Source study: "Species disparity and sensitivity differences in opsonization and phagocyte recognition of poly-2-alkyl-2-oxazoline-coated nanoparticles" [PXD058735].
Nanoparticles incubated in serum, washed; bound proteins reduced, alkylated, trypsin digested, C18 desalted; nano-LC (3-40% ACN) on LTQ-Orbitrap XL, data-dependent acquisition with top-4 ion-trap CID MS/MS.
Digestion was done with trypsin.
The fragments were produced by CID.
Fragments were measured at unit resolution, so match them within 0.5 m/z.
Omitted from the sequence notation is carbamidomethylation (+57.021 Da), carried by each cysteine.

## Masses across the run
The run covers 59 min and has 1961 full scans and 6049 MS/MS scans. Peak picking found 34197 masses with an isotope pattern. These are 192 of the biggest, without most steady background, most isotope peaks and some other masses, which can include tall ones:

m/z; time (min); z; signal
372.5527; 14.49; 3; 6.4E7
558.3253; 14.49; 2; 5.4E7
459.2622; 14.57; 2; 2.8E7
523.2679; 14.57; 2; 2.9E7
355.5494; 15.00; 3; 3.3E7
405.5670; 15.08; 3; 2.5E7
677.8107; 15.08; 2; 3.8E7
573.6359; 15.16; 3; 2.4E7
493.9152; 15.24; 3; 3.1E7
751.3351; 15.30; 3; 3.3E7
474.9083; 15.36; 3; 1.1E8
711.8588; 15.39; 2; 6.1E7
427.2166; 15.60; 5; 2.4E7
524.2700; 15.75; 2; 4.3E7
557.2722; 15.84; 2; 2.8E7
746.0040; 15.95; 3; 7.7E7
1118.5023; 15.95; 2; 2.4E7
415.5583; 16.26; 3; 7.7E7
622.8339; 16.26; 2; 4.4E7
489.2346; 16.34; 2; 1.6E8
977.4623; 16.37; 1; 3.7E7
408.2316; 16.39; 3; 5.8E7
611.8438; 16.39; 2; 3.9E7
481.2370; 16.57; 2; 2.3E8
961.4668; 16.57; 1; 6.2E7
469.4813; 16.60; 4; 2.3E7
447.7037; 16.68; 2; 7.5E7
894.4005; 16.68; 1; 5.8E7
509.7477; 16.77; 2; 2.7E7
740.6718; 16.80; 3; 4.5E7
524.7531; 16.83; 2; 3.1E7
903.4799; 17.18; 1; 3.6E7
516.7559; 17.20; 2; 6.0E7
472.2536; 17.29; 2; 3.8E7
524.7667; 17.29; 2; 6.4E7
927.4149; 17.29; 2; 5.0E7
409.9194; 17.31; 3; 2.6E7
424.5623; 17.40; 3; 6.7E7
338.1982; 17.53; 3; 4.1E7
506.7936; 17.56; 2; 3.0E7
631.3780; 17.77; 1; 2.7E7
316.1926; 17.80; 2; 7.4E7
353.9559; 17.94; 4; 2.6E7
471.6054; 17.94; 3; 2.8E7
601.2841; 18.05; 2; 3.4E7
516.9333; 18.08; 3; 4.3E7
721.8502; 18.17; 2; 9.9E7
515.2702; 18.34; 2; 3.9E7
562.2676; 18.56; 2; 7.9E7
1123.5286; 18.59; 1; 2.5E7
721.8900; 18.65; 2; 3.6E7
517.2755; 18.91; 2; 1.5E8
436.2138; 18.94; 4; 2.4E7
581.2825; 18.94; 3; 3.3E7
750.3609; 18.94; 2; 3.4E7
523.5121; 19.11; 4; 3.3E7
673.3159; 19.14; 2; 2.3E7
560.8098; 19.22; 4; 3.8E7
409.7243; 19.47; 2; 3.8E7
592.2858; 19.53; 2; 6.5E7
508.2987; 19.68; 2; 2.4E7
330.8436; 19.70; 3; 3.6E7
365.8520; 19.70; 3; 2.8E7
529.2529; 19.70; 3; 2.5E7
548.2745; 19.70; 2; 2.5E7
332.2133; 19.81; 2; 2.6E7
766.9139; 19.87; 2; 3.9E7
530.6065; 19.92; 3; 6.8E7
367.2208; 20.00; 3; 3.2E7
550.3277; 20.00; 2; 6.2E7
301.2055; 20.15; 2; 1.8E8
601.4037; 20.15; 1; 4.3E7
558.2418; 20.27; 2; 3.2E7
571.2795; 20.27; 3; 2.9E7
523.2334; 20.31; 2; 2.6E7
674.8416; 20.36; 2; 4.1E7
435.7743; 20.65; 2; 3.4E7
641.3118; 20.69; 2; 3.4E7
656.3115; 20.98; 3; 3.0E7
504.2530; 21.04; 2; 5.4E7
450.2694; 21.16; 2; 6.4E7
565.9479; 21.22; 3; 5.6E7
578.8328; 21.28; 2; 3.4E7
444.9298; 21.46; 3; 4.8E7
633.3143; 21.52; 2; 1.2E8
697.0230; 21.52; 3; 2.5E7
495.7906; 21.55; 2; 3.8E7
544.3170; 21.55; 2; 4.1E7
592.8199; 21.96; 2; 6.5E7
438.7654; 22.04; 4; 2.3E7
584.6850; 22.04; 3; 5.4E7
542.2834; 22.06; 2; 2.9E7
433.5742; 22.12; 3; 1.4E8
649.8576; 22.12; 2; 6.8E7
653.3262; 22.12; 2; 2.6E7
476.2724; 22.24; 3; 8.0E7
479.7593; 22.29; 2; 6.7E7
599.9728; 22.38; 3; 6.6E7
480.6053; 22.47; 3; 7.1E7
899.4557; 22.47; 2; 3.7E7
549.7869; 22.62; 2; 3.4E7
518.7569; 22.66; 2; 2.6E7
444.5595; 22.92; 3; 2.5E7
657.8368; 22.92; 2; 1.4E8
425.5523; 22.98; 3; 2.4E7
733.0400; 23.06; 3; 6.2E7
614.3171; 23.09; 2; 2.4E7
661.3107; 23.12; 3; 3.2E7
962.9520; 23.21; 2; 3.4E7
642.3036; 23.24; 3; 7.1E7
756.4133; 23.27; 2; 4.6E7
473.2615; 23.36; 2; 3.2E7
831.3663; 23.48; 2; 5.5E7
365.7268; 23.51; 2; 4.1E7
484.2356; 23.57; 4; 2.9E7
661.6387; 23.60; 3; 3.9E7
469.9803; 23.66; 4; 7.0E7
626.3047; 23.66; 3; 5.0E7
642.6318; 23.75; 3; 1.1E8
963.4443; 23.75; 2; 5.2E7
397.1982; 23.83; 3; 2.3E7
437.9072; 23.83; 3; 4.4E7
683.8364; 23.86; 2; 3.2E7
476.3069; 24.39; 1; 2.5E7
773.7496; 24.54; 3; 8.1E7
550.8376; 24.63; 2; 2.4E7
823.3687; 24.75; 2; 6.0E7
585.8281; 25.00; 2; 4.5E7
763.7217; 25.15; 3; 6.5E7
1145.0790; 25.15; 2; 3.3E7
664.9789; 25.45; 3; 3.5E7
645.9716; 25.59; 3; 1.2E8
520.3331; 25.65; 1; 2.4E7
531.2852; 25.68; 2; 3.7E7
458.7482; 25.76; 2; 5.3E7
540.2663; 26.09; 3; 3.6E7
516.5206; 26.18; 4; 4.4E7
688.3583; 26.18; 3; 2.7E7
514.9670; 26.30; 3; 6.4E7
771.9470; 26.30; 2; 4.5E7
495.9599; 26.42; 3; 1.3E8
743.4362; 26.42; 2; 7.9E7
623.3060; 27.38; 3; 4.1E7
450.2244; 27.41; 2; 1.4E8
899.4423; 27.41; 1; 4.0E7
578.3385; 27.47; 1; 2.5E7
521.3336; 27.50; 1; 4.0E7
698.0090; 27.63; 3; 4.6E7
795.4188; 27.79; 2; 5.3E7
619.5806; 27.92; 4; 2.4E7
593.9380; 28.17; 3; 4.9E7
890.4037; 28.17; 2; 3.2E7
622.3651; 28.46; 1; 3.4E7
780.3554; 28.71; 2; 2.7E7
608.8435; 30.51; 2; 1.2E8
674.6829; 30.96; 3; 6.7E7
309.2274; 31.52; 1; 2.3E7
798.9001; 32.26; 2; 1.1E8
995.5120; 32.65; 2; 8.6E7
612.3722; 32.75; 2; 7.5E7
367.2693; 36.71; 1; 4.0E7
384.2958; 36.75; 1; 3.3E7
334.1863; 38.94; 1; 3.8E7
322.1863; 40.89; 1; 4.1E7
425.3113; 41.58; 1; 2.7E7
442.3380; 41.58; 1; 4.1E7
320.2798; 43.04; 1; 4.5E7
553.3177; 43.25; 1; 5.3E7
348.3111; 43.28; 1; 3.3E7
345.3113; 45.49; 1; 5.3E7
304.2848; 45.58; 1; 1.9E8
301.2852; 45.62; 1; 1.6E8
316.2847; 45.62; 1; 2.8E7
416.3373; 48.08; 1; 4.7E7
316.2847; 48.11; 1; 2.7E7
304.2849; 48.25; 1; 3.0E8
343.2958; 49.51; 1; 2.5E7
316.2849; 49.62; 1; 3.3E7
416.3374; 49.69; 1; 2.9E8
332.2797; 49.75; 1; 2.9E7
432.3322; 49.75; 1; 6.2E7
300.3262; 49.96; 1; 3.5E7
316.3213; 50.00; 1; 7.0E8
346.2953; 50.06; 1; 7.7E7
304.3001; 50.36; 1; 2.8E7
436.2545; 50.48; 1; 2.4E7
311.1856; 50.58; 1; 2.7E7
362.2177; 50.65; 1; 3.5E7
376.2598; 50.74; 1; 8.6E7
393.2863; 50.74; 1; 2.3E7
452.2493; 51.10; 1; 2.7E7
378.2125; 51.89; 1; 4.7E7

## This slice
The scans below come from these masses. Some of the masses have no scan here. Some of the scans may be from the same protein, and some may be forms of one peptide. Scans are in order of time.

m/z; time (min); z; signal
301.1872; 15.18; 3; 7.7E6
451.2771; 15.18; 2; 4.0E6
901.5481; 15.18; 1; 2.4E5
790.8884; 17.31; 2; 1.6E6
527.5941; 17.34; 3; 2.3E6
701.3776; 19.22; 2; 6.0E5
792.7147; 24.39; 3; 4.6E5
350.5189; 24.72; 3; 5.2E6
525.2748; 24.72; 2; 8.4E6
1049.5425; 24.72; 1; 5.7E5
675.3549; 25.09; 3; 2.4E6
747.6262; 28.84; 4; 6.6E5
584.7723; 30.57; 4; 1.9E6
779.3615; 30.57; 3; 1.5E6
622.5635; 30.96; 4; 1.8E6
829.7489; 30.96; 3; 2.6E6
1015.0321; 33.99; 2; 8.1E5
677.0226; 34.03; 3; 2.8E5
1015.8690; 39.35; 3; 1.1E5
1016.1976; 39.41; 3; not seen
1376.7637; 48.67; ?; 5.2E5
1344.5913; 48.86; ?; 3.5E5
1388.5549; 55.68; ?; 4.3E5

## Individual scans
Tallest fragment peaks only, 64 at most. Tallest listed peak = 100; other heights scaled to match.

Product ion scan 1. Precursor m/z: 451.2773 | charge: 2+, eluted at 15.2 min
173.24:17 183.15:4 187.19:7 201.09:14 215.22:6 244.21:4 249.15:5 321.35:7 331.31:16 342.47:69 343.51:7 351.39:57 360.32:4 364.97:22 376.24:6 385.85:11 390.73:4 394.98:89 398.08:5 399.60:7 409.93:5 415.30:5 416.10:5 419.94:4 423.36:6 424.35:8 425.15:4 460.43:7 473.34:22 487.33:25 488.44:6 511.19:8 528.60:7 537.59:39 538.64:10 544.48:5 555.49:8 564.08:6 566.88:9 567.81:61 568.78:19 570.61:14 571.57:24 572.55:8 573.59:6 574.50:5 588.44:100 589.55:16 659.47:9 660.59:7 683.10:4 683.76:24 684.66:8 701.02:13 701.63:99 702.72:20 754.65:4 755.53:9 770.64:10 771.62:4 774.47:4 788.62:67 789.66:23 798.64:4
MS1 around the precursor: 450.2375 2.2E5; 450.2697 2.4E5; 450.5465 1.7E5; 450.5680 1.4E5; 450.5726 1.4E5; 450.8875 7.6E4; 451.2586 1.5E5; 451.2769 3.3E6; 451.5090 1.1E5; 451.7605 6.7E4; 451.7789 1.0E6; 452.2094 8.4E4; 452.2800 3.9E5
Peptide matches:
1. ISITRPSK (near certain, 98%)
From: Complement factor B (CFB, Q03710, Sus scrofa)
Annotation: [(173.24, "a2"), (183.15, "b2-H2O"), (201.09, "b2"), (331.31, "y3"), (351.39, "y6^2+"), (394.98, "y7^2+"), (415.30, "b4"), (487.33, "y4"), (488.44, "y4 M+1"), (571.57, "b5"), (572.55, "b5 M+1"), (588.44, "y5"), (589.55, "y5 M+1"), (701.63, "y6"), (702.72, "y6 M+1"), (755.53, "b7"), (770.64, "y7-H2O"), (788.62, "y7"), (789.66, "y7 M+1")]

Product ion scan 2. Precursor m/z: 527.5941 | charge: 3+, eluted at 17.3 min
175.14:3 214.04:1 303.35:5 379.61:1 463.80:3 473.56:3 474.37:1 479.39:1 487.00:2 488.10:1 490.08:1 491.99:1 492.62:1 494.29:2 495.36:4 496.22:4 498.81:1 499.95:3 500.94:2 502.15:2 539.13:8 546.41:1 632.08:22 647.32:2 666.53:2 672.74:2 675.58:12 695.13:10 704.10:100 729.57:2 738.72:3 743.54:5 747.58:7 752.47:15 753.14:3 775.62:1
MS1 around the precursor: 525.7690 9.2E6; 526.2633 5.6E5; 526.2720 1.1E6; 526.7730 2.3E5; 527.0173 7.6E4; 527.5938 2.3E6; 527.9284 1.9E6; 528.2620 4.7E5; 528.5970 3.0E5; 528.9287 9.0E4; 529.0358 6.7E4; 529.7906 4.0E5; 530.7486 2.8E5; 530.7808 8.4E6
Peptide matches:
1. SSGSWSTLQTQDRK (near certain, 99%)
From: Complement factor B (CFB, Q03710, Sus scrofa)
Annotation: [(175.14, "b2"), (303.35, "y2"), (495.36, "y8^2+"), (539.13, "y9^2+"), (632.08, "y10^2+"), (675.58, "y11^2+"), (695.13, "y12-H2O^2+"), (704.10, "y12^2+"), (747.58, "y13^2+")]

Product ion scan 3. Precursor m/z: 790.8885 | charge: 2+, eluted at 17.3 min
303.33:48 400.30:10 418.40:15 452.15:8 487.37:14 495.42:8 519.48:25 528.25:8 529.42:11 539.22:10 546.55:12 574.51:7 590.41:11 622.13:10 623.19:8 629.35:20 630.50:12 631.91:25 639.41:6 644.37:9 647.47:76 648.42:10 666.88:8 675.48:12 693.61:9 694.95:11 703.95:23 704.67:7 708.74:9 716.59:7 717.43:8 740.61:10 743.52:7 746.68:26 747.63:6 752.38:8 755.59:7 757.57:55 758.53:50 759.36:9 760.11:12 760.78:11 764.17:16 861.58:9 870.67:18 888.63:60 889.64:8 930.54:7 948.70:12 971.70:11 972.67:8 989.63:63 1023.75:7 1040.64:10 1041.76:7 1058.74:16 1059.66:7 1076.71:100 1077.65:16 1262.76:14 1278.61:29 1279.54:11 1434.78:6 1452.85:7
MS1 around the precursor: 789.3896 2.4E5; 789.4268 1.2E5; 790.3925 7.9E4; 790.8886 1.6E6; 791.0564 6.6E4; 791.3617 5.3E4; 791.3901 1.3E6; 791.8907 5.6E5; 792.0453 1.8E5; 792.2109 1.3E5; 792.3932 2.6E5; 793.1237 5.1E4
The same neutral mass as scan 2, in a different charge state and at about the same time. Shared peaks include scan 2's y2, y8^2+, y10^2+ and y12^2+.
Peptide matches:
1. SSGSWSTLQTQDRK (near certain, 99%)
From: Complement factor B (CFB, Q03710, Sus scrofa)
Annotation: [(303.33, "y2"), (400.30, "y3-H2O"), (418.40, "y3"), (487.37, "b5-H2O"), (495.42, "y8^2+"), (529.42, "y4-NH3"), (546.55, "y4"), (574.51, "b6-H2O"), (629.35, "y5-H2O"), (631.91, "y10^2+"), (647.47, "y5"), (648.42, "y5 M+1"), (675.48, "y11^2+ or b7-H2O"), (703.95, "y12^2+"), (757.57, "y6-H2O"), (870.67, "y7-H2O"), (888.63, "y7"), (889.64, "y7 M+1"), (971.70, "y8-H2O"), (989.63, "y8"), (1058.74, "y9-H2O"), (1076.71, "y9"), (1077.65, "y9 M+1"), (1262.76, "y10"), (1278.61, "b12"), (1279.54, "b12 M+1"), (1434.78, "b13")]

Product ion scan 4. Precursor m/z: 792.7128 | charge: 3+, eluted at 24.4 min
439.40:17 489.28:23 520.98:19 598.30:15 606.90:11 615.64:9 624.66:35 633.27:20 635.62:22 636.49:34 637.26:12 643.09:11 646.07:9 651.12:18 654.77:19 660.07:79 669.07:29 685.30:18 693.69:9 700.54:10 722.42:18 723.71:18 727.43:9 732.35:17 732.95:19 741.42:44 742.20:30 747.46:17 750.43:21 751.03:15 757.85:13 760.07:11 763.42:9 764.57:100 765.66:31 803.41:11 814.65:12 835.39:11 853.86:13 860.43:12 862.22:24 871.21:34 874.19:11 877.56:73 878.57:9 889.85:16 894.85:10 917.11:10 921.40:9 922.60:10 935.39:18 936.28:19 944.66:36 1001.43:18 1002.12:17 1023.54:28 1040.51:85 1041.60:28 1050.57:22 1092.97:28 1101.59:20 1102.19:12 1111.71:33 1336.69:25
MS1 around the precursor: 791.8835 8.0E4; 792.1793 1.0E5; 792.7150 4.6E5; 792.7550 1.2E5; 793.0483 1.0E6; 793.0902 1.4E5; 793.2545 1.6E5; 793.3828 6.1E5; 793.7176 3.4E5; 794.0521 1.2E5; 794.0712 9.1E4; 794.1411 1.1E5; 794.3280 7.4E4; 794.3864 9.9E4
Peptide matches:
1. FTISRDDSQNTAYLQM(+15.99)NSLR (likely, 80%)
2. FTISRDN(+0.98)SQNTAYLQM(+15.99)NSLR (long shot, 5%)
The fragments do not clearly separate these candidates.
Annotation (first sequence): [(439.40, "y7^2+"), (489.28, "y4"), (520.98, "y8^2+"), (606.90, "y10^2+"), (624.66, "b11-H2O^2+"), (633.27, "b11^2+"), (636.49, "y5"), (660.07, "b12-H2O^2+"), (669.07, "b12^2+"), (741.42, "b13-H2O^2+"), (747.46, "y6-NH3"), (750.43, "b13^2+"), (764.57, "y6"), (765.66, "y6 M+1"), (835.39, "b7"), (862.22, "b15-H2O^2+"), (871.21, "b15^2+"), (877.56, "y7"), (878.57, "y7 M+1"), (922.60, "b8"), (944.66, "b16^2+"), (1001.43, "b17^2+"), (1023.54, "y8-NH3"), (1040.51, "y8"), (1041.60, "y8 M+1"), (1050.57, "b9"), (1101.59, "b19^2+"), (1111.71, "y9"), (1336.69, "b12")]

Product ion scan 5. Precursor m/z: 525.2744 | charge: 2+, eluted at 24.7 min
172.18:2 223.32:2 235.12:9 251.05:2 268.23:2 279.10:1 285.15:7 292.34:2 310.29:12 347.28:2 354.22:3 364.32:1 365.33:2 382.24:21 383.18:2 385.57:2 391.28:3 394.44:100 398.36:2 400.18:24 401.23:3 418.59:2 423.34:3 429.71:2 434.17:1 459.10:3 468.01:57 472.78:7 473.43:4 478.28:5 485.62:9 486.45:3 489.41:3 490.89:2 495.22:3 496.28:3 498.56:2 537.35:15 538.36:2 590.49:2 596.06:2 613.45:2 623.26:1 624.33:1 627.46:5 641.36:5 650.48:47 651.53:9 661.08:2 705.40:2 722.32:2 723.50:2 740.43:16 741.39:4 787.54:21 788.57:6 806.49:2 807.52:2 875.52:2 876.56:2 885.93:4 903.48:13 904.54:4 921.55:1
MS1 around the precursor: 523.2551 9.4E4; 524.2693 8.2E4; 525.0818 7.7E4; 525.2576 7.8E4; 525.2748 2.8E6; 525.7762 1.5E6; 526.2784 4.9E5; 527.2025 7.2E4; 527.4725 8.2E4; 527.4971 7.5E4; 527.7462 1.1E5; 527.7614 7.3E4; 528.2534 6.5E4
Peptide matches:
1. DFHINLYK (near certain, 99%)
From: Complement factor B (CFB, Q03710, Sus scrofa)
Annotation: [(235.12, "a2"), (310.29, "y2"), (382.24, "b3-H2O"), (394.44, "y6^2+"), (400.18, "b3"), (401.23, "b3 M+1"), (423.34, "y3"), (468.01, "y7^2+"), (495.22, "b4-H2O"), (537.35, "y4"), (538.36, "y4 M+1"), (627.46, "b5"), (650.48, "y5"), (651.53, "y5 M+1"), (740.43, "b6"), (741.39, "b6 M+1"), (787.54, "y6"), (788.57, "y6 M+1"), (903.48, "b7"), (904.54, "b7 M+1")]

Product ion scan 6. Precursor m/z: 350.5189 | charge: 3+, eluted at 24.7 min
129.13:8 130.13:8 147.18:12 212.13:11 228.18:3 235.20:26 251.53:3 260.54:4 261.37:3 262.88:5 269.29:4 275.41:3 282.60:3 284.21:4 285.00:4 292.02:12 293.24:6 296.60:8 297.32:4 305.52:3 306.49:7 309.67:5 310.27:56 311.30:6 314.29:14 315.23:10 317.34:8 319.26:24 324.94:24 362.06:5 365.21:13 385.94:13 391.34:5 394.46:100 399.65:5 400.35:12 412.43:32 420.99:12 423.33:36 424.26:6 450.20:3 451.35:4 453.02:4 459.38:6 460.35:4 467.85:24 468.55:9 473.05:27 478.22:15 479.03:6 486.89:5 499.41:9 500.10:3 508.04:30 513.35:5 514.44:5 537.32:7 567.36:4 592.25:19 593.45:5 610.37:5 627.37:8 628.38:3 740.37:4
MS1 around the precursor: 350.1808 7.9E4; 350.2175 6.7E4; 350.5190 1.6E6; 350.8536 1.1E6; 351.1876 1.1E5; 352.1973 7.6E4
The same neutral mass as scan 5, in a different charge state and at about the same time. The peaks in common include that scan's b3, b5, b6, y2, y3, y4, y6^2+ and y7^2+.
Peptide matches:
1. DFHINLYK (near certain, 99%)
From: Complement factor B (CFB, Q03710, Sus scrofa)
Annotation: [(129.13, "y1-H2O"), (147.18, "y1"), (212.13, "y3^2+"), (235.20, "a2"), (269.29, "y4^2+"), (310.27, "y2"), (314.29, "b5^2+"), (394.46, "y6^2+"), (400.35, "b3"), (423.33, "y3"), (424.26, "y3 M+1"), (467.85, "y7^2+"), (513.35, "b4"), (537.32, "y4"), (627.37, "b5"), (628.38, "b5 M+1"), (740.37, "b6")]

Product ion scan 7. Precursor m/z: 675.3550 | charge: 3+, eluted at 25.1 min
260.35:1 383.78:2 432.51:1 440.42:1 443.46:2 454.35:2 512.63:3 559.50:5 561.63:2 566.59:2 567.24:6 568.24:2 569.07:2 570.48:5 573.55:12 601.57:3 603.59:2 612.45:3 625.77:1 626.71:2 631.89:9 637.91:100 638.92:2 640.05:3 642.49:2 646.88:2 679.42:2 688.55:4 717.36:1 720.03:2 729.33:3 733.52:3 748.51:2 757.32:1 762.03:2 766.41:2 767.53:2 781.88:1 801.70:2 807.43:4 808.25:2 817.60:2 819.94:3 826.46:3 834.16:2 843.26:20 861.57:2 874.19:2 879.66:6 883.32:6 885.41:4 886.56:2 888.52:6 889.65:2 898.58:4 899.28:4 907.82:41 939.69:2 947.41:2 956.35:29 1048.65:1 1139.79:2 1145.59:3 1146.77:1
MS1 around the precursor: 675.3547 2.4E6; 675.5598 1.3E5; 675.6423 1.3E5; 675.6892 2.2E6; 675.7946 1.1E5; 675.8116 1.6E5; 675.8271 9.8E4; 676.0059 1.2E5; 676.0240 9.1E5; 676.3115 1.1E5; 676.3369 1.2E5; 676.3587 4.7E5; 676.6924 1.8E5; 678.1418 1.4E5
Peptide matches:
1. LPEARPQSPCSLEGIEIK (near certain, 99%)
From: Complement factor B (CFB, Q03710, Sus scrofa)
Annotation: [(559.50, "y5"), (573.55, "y10^2+"), (612.45, "b11^2+"), (631.89, "y17-H2O^3+"), (637.91, "y17^3+"), (688.55, "y6"), (733.52, "b13^2+"), (801.70, "y7"), (843.26, "y15^2+"), (879.66, "b8"), (883.32, "b16^2+"), (888.52, "y8"), (889.65, "y8 M+1"), (907.82, "y16^2+"), (956.35, "y17^2+"), (1145.59, "y10"), (1146.77, "y10 M+1")]

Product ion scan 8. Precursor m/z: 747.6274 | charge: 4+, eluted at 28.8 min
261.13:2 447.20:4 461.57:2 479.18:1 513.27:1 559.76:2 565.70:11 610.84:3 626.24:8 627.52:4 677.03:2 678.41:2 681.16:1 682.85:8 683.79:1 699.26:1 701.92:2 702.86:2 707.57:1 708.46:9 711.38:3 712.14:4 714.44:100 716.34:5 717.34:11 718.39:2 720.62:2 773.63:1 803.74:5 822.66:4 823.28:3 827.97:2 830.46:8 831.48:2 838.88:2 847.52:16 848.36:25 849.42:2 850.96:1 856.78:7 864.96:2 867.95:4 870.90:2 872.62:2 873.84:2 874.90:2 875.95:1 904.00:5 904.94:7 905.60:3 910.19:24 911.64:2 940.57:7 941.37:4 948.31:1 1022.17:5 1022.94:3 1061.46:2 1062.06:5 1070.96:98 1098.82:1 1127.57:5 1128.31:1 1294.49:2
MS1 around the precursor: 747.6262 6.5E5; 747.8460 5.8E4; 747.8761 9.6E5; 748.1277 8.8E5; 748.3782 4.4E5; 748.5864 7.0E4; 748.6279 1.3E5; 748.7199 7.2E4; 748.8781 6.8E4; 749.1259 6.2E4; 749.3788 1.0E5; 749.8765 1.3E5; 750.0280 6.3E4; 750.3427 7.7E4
Peptide matches:
1. FLCTGGVIPYADPNTCKGDSGGPLIIHK (very likely, 90%)
From: Complement factor B (CFB, Q03710, Sus scrofa)
Annotation: [(565.70, "y16^3+"), (708.46, "y20-H2O^3+ or y20-NH3^3+"), (714.44, "y20^3+"), (717.34, "b7-H2O"), (718.39, "b7-H2O M+1"), (720.62, "y6"), (830.46, "b8-H2O"), (831.48, "b8-H2O M+1"), (847.52, "y16^2+"), (848.36, "b8"), (849.42, "b8 M+1"), (874.90, "b16-H2O^2+"), (904.94, "y17^2+"), (910.19, "y26^3+"), (940.57, "y18^2+"), (1022.17, "y19^2+"), (1070.96, "y20^2+"), (1294.49, "b12")]

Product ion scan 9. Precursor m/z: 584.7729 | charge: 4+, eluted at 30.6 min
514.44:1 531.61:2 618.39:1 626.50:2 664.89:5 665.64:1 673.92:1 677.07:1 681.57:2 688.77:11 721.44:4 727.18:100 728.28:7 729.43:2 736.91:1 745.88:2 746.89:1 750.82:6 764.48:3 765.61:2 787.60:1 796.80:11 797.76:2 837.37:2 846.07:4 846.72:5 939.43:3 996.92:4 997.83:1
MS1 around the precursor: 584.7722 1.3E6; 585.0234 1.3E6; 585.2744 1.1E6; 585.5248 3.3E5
Peptide matches:
1. SADADWVTEQLDKISYDDHK (near certain, 99%)
From: Complement factor B (CFB, Q03710, Sus scrofa)
Annotation: [(531.61, "y13^3+"), (626.50, "y15^3+"), (664.89, "y16^3+"), (688.77, "y17^3+"), (750.82, "y19^3+"), (764.48, "y6"), (765.61, "y6 M+1"), (796.80, "y13^2+"), (846.07, "y14^2+"), (939.43, "y15^2+"), (996.92, "y16^2+")]

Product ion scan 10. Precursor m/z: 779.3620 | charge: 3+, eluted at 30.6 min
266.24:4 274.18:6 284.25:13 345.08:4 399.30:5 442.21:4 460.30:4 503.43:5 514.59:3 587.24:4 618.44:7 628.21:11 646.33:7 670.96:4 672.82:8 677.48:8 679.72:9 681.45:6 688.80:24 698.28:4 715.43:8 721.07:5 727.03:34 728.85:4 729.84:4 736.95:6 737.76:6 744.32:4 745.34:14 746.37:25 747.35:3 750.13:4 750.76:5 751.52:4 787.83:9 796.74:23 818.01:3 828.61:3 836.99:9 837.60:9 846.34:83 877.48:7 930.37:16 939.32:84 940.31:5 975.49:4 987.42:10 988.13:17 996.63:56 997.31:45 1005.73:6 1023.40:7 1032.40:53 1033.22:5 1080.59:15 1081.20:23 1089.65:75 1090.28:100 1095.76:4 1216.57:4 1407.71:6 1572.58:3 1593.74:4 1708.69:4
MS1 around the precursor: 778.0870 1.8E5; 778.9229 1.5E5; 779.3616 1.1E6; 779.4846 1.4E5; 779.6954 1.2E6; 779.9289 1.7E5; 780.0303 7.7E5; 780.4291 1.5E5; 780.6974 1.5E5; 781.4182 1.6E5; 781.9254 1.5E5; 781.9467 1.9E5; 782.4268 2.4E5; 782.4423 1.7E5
The same neutral mass as scan 9, in a different charge state and at about the same time. The peaks in common include that scan's y13^2+, y15^2+, y16^2+ and y17^3+.
Peptide matches:
1. SADADWVTEQLDKISYDDHK (near certain, 99%)
From: Complement factor B (CFB, Q03710, Sus scrofa)
Annotation: [(266.24, "y2-H2O"), (274.18, "b3"), (284.25, "y2"), (345.08, "b4"), (399.30, "y3"), (442.21, "b5-H2O"), (460.30, "b5"), (503.43, "y8^2+"), (628.21, "b6-H2O"), (646.33, "b6"), (672.82, "y11-NH3^2+ or y11-H2O^2+"), (677.48, "y5"), (681.45, "y11^2+"), (688.80, "y17^3+"), (727.03, "y18^3+"), (736.95, "y12-H2O^2+"), (745.34, "b7"), (787.83, "y13-H2O^2+ or y13-NH3^2+"), (796.74, "y13^2+"), (836.99, "y14-H2O^2+"), (846.34, "b8 or y14^2+"), (877.48, "y7"), (930.37, "y15-H2O^2+ or y15-NH3^2+"), (939.32, "y15^2+"), (975.49, "b9"), (987.42, "y8-H2O or y16-H2O^2+"), (996.63, "y16^2+"), (1005.73, "y8"), (1032.40, "y17^2+"), (1080.59, "y18-H2O^2+"), (1089.65, "y18^2+"), (1095.76, "b19^2+"), (1216.57, "b11")]

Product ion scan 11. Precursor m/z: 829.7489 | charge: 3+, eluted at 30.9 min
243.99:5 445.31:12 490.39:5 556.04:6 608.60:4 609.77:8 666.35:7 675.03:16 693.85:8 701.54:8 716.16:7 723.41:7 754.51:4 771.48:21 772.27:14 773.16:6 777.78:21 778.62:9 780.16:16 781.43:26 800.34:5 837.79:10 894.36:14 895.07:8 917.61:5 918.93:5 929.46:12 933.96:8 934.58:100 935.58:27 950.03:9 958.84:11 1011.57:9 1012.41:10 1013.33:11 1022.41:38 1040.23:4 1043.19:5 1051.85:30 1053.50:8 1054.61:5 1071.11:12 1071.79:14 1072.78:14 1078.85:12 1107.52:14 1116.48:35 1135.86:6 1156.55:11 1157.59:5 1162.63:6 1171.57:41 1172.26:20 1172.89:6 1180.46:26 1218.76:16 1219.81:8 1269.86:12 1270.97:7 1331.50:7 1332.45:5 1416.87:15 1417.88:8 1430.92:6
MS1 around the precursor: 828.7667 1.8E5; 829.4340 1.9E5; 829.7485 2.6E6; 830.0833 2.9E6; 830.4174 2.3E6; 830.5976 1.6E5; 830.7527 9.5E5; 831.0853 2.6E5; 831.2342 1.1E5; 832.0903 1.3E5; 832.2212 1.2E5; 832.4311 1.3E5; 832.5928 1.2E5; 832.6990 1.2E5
Peptide matches:
1. KQEWEIDQVLFHPNYDLNAK (near certain, 99%)
From: Complement factor B (CFB, Q03710, Sus scrofa)
Annotation: [(445.31, "y4"), (666.35, "y11^2+"), (701.54, "b5"), (716.16, "y12^2+"), (723.41, "y6"), (777.78, "b12^2+"), (780.16, "y13^2+"), (781.43, "b19^3+ or y19-H2O^3+"), (837.79, "y14^2+"), (894.36, "y15^2+"), (917.61, "y8-NH3"), (929.46, "b7"), (934.58, "y8"), (935.58, "y8 M+1"), (958.84, "y16^2+"), (1013.33, "b16-H2O^2+"), (1022.41, "b16^2+"), (1051.85, "y17^2+"), (1053.50, "y9-H2O"), (1071.79, "y9"), (1078.85, "b17^2+"), (1116.48, "y18^2+"), (1135.86, "b18^2+"), (1156.55, "b9"), (1157.59, "b9 M+1"), (1180.46, "y19^2+"), (1218.76, "y10"), (1219.81, "y10 M+1"), (1269.86, "b10"), (1270.97, "b10 M+1"), (1416.87, "b11"), (1417.88, "b11 M+1"), (1430.92, "y12")]

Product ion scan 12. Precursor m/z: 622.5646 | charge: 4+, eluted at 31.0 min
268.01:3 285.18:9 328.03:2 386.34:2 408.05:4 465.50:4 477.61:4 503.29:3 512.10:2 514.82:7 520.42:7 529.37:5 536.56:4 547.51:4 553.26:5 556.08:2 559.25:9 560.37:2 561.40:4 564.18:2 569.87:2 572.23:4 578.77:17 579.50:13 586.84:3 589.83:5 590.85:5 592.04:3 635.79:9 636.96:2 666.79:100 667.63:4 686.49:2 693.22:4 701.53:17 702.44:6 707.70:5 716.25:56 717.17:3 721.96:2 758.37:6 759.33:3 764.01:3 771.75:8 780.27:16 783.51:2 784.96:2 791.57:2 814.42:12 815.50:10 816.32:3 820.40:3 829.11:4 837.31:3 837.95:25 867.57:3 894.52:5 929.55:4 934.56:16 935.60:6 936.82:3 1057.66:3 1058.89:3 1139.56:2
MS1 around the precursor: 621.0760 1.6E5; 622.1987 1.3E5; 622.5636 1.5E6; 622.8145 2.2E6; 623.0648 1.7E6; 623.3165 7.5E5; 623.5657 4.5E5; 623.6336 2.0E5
Same neutral mass as scan 11, in a different charge state and at about the same time. Shared peaks include that scan's b7, y8, y11^2+, y12^2+ and y13^2+.
Peptide matches:
1. KQEWEIDQVLFHPNYDLNAK (near certain, 99%)
From: Complement factor B (CFB, Q03710, Sus scrofa)
Annotation: [(386.34, "b3"), (572.23, "b4"), (578.77, "b9^2+"), (635.79, "b10^2+"), (666.79, "y11^2+"), (701.53, "b5 or y17^3+"), (716.25, "y12^2+"), (780.27, "y13^2+"), (814.42, "b6"), (929.55, "b7"), (934.56, "y8"), (935.60, "y8 M+1"), (1057.66, "b8"), (1139.56, "b9-NH3")]

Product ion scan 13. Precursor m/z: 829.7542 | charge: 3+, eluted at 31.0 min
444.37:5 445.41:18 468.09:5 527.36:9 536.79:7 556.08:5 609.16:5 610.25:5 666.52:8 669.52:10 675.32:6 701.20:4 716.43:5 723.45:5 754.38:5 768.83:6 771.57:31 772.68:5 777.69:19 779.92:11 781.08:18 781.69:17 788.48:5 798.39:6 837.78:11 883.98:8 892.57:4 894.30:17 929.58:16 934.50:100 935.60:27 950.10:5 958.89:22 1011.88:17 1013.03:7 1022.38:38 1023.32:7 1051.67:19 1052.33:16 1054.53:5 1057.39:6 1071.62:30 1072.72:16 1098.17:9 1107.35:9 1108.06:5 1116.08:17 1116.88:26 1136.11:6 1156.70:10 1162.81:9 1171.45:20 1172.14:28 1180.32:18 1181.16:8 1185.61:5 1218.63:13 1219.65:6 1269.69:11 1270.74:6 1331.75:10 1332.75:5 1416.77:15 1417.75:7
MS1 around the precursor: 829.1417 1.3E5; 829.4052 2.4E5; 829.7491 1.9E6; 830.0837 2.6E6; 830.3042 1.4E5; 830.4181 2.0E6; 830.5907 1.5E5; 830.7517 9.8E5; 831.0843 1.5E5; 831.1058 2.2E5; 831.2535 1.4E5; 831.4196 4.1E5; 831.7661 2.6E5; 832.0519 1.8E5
Same neutral mass as scan 12, in a different charge state and at about the same time. Shared peaks include scan 12's b7, y8, y11^2+ and y13^2+.
Peptide matches:
1. KQEWEIDQVLFHPNYDLNAK (very likely, 90%)
From: Complement factor B (CFB, Q03710, Sus scrofa)
Annotation: [(445.41, "y4"), (666.52, "y11^2+"), (723.45, "y6"), (777.69, "b12^2+"), (779.92, "y13^2+"), (837.78, "y14^2+"), (894.30, "y15^2+"), (929.58, "b7"), (934.50, "y8"), (935.60, "y8 M+1"), (958.89, "y16^2+"), (1022.38, "b16^2+"), (1051.67, "y17^2+"), (1054.53, "y9-NH3"), (1071.62, "y9"), (1072.72, "y9 M+1"), (1116.08, "y18^2+"), (1156.70, "b9"), (1171.45, "b19^2+ or y19-H2O^2+"), (1180.32, "y19^2+"), (1218.63, "y10"), (1219.65, "y10 M+1"), (1269.69, "b10"), (1270.74, "b10 M+1"), (1331.75, "y11"), (1332.75, "y11 M+1"), (1416.77, "b11"), (1417.75, "b11 M+1")]

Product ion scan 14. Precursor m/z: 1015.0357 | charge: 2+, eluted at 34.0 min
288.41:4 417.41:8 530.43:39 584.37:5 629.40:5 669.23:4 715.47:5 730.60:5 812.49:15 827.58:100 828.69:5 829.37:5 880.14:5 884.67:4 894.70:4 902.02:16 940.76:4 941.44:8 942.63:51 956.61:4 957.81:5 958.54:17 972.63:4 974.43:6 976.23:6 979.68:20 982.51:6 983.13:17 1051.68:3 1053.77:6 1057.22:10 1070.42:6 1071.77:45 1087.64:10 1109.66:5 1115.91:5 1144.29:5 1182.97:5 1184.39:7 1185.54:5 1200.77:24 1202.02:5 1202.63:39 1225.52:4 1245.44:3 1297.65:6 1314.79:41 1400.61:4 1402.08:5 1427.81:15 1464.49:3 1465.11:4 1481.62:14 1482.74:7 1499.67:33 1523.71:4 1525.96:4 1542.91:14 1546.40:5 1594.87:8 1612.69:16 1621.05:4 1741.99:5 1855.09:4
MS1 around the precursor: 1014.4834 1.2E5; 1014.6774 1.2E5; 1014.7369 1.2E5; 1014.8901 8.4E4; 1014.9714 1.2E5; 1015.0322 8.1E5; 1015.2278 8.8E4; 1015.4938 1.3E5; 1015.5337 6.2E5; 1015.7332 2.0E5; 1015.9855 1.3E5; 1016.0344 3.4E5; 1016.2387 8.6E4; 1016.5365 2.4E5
Peptide matches:
1. ILLM(+15.99)DLNEEDPTVLELR (near certain, 99%)
From: Paraoxonase (PON1, A0A4X1TW19, Sus scrofa)
Annotation: [(288.41, "y2"), (417.41, "y3"), (530.43, "y4"), (584.37, "b5-H2O"), (629.40, "y5"), (715.47, "b6"), (730.60, "y6"), (812.49, "b7-NH3"), (827.58, "y7"), (828.69, "y7 M+1"), (902.02, "y15^2+"), (942.63, "y8"), (958.54, "b8"), (1053.77, "y9-H2O"), (1071.77, "y9"), (1087.64, "b9"), (1200.77, "y10"), (1202.63, "b10"), (1297.65, "y11-NH3"), (1314.79, "y11"), (1427.81, "y12"), (1499.67, "b13"), (1525.96, "y13-NH3"), (1542.91, "y13"), (1594.87, "b14-H2O"), (1741.99, "b15"), (1855.09, "b16")]

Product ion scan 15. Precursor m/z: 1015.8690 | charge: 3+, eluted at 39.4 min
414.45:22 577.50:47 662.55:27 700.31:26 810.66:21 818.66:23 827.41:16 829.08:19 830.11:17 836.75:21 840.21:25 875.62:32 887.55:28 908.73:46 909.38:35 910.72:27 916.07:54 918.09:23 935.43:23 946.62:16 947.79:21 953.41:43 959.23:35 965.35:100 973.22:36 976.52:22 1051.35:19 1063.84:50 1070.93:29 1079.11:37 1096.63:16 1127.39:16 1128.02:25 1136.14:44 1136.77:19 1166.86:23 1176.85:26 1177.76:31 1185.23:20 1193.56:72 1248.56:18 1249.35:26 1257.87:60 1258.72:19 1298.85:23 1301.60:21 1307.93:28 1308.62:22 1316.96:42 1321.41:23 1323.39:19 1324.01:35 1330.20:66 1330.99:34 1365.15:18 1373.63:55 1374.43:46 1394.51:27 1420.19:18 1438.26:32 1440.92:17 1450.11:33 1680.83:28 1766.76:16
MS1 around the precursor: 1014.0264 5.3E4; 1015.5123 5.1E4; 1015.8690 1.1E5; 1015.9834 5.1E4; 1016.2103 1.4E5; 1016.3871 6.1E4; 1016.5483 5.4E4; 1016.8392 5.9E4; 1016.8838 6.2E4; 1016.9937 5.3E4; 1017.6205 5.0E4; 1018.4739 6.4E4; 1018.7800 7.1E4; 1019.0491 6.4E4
Peptide matches:
1. GIESGSEDLEVLHN(+0.98)GLAFISTGLKYPGIK (likely, 75%)
From: Paraoxonase (PON1, A0A4X1TW19, Sus scrofa), if the peptide is right
Annotation: [(414.45, "y4"), (577.50, "y5"), (662.55, "y12^2+"), (818.66, "y7"), (875.62, "y8"), (887.55, "y25^3+"), (909.38, "y17^2+"), (935.43, "b18^2+"), (976.52, "y9"), (1063.84, "y10"), (1070.93, "y20-H2O^2+"), (1127.39, "y21-H2O^2+"), (1136.14, "y21^2+"), (1176.85, "y11"), (1193.56, "y22^2+"), (1249.35, "y23-H2O^2+"), (1307.93, "b25-H2O^2+"), (1316.96, "b25^2+"), (1321.41, "y25-H2O^2+"), (1324.01, "y12"), (1330.20, "y25^2+"), (1365.15, "b26^2+ or y26-H2O^2+"), (1373.63, "y26^2+"), (1438.26, "y27^2+"), (1450.11, "b28^2+")]

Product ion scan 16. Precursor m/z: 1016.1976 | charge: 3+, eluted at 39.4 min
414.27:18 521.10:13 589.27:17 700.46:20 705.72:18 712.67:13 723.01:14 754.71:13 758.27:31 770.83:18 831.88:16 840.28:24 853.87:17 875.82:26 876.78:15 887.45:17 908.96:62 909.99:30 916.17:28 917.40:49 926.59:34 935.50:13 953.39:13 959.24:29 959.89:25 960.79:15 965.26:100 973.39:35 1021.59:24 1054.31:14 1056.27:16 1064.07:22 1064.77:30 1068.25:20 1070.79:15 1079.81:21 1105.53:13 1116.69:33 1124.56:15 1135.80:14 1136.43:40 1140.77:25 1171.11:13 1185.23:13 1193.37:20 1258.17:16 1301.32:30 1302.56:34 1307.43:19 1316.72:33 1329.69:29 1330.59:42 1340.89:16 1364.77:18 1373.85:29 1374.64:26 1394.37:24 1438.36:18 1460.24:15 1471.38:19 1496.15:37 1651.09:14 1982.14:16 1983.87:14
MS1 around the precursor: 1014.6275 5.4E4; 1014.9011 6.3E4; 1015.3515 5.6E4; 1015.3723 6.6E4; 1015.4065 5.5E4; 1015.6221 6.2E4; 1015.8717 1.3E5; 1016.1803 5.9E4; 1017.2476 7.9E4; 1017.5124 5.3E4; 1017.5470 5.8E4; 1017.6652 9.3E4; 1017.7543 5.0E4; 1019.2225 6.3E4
Peptide matches:
1. GIESGSEDLEVLHN(+0.98)GLAFISTGLKYPGIK via the M+1 peak (very likely, 90%)
From: Paraoxonase (PON1, A0A4X1TW19, Sus scrofa)
Annotation: [(414.27, "y4"), (754.71, "y14^2+"), (840.28, "y16^2+"), (887.45, "y25^3+"), (908.96, "y17^2+"), (916.17, "y26^3+"), (926.59, "b18-H2O^2+"), (935.50, "b18^2+"), (959.24, "y27^3+"), (965.26, "y18^2+"), (1070.79, "y20-H2O^2+"), (1079.81, "y20^2+"), (1105.53, "b22-H2O^2+"), (1116.69, "b11"), (1136.43, "y21^2+"), (1171.11, "b23^2+"), (1258.17, "y23^2+"), (1316.72, "b25^2+"), (1330.59, "y25^2+"), (1373.85, "y26^2+"), (1438.36, "y27^2+")]

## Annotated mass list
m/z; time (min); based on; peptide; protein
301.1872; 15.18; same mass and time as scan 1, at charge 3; ISITRPSK; CFB
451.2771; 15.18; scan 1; ISITRPSK; CFB
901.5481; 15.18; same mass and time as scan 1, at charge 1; ISITRPSK; CFB
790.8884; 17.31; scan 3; SSGSWSTLQTQDRK; CFB
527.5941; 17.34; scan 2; SSGSWSTLQTQDRK; CFB
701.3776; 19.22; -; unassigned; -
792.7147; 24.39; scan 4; FTISRDDSQNTAYLQM(+15.99)NSLR (uncertain); -
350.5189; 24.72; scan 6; DFHINLYK; CFB
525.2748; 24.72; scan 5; DFHINLYK; CFB
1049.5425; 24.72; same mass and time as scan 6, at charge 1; DFHINLYK; CFB
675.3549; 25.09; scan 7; LPEARPQSPCSLEGIEIK; CFB
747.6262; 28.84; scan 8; FLCTGGVIPYADPNTCKGDSGGPLIIHK; CFB
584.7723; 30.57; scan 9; SADADWVTEQLDKISYDDHK; CFB
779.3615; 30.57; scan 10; SADADWVTEQLDKISYDDHK; CFB
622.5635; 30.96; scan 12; KQEWEIDQVLFHPNYDLNAK; CFB
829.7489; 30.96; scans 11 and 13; KQEWEIDQVLFHPNYDLNAK; CFB
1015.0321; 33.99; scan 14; ILLM(+15.99)DLNEEDPTVLELR; PON1
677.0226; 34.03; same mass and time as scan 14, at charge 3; ILLM(+15.99)DLNEEDPTVLELR; PON1
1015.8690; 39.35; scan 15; GIESGSEDLEVLHN(+0.98)GLAFISTGLKYPGIK (uncertain); PON1, if the peptide is right
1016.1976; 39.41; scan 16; GIESGSEDLEVLHN(+0.98)GLAFISTGLKYPGIK via the M+1 peak; PON1
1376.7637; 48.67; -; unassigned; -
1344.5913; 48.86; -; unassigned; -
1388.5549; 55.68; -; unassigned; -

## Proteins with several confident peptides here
- Scans 1, 2, 3, 5, 6, 7, 8, 9, 10, 11, 12 and 13: 7 peptides of Complement factor B (CFB, Q03710, Sus scrofa). These scans cover residues 28-45, 78-91, 329-348, 499-506, 545-564, 684-711 and 741-748 of its 765 residues.
- Scans 14 and 16: 2 peptides of Paraoxonase (PON1, A0A4X1TW19, Sus scrofa). These scans cover residues 47-75 and 85-101 of its 355 residues. Scan 15 may belong here too.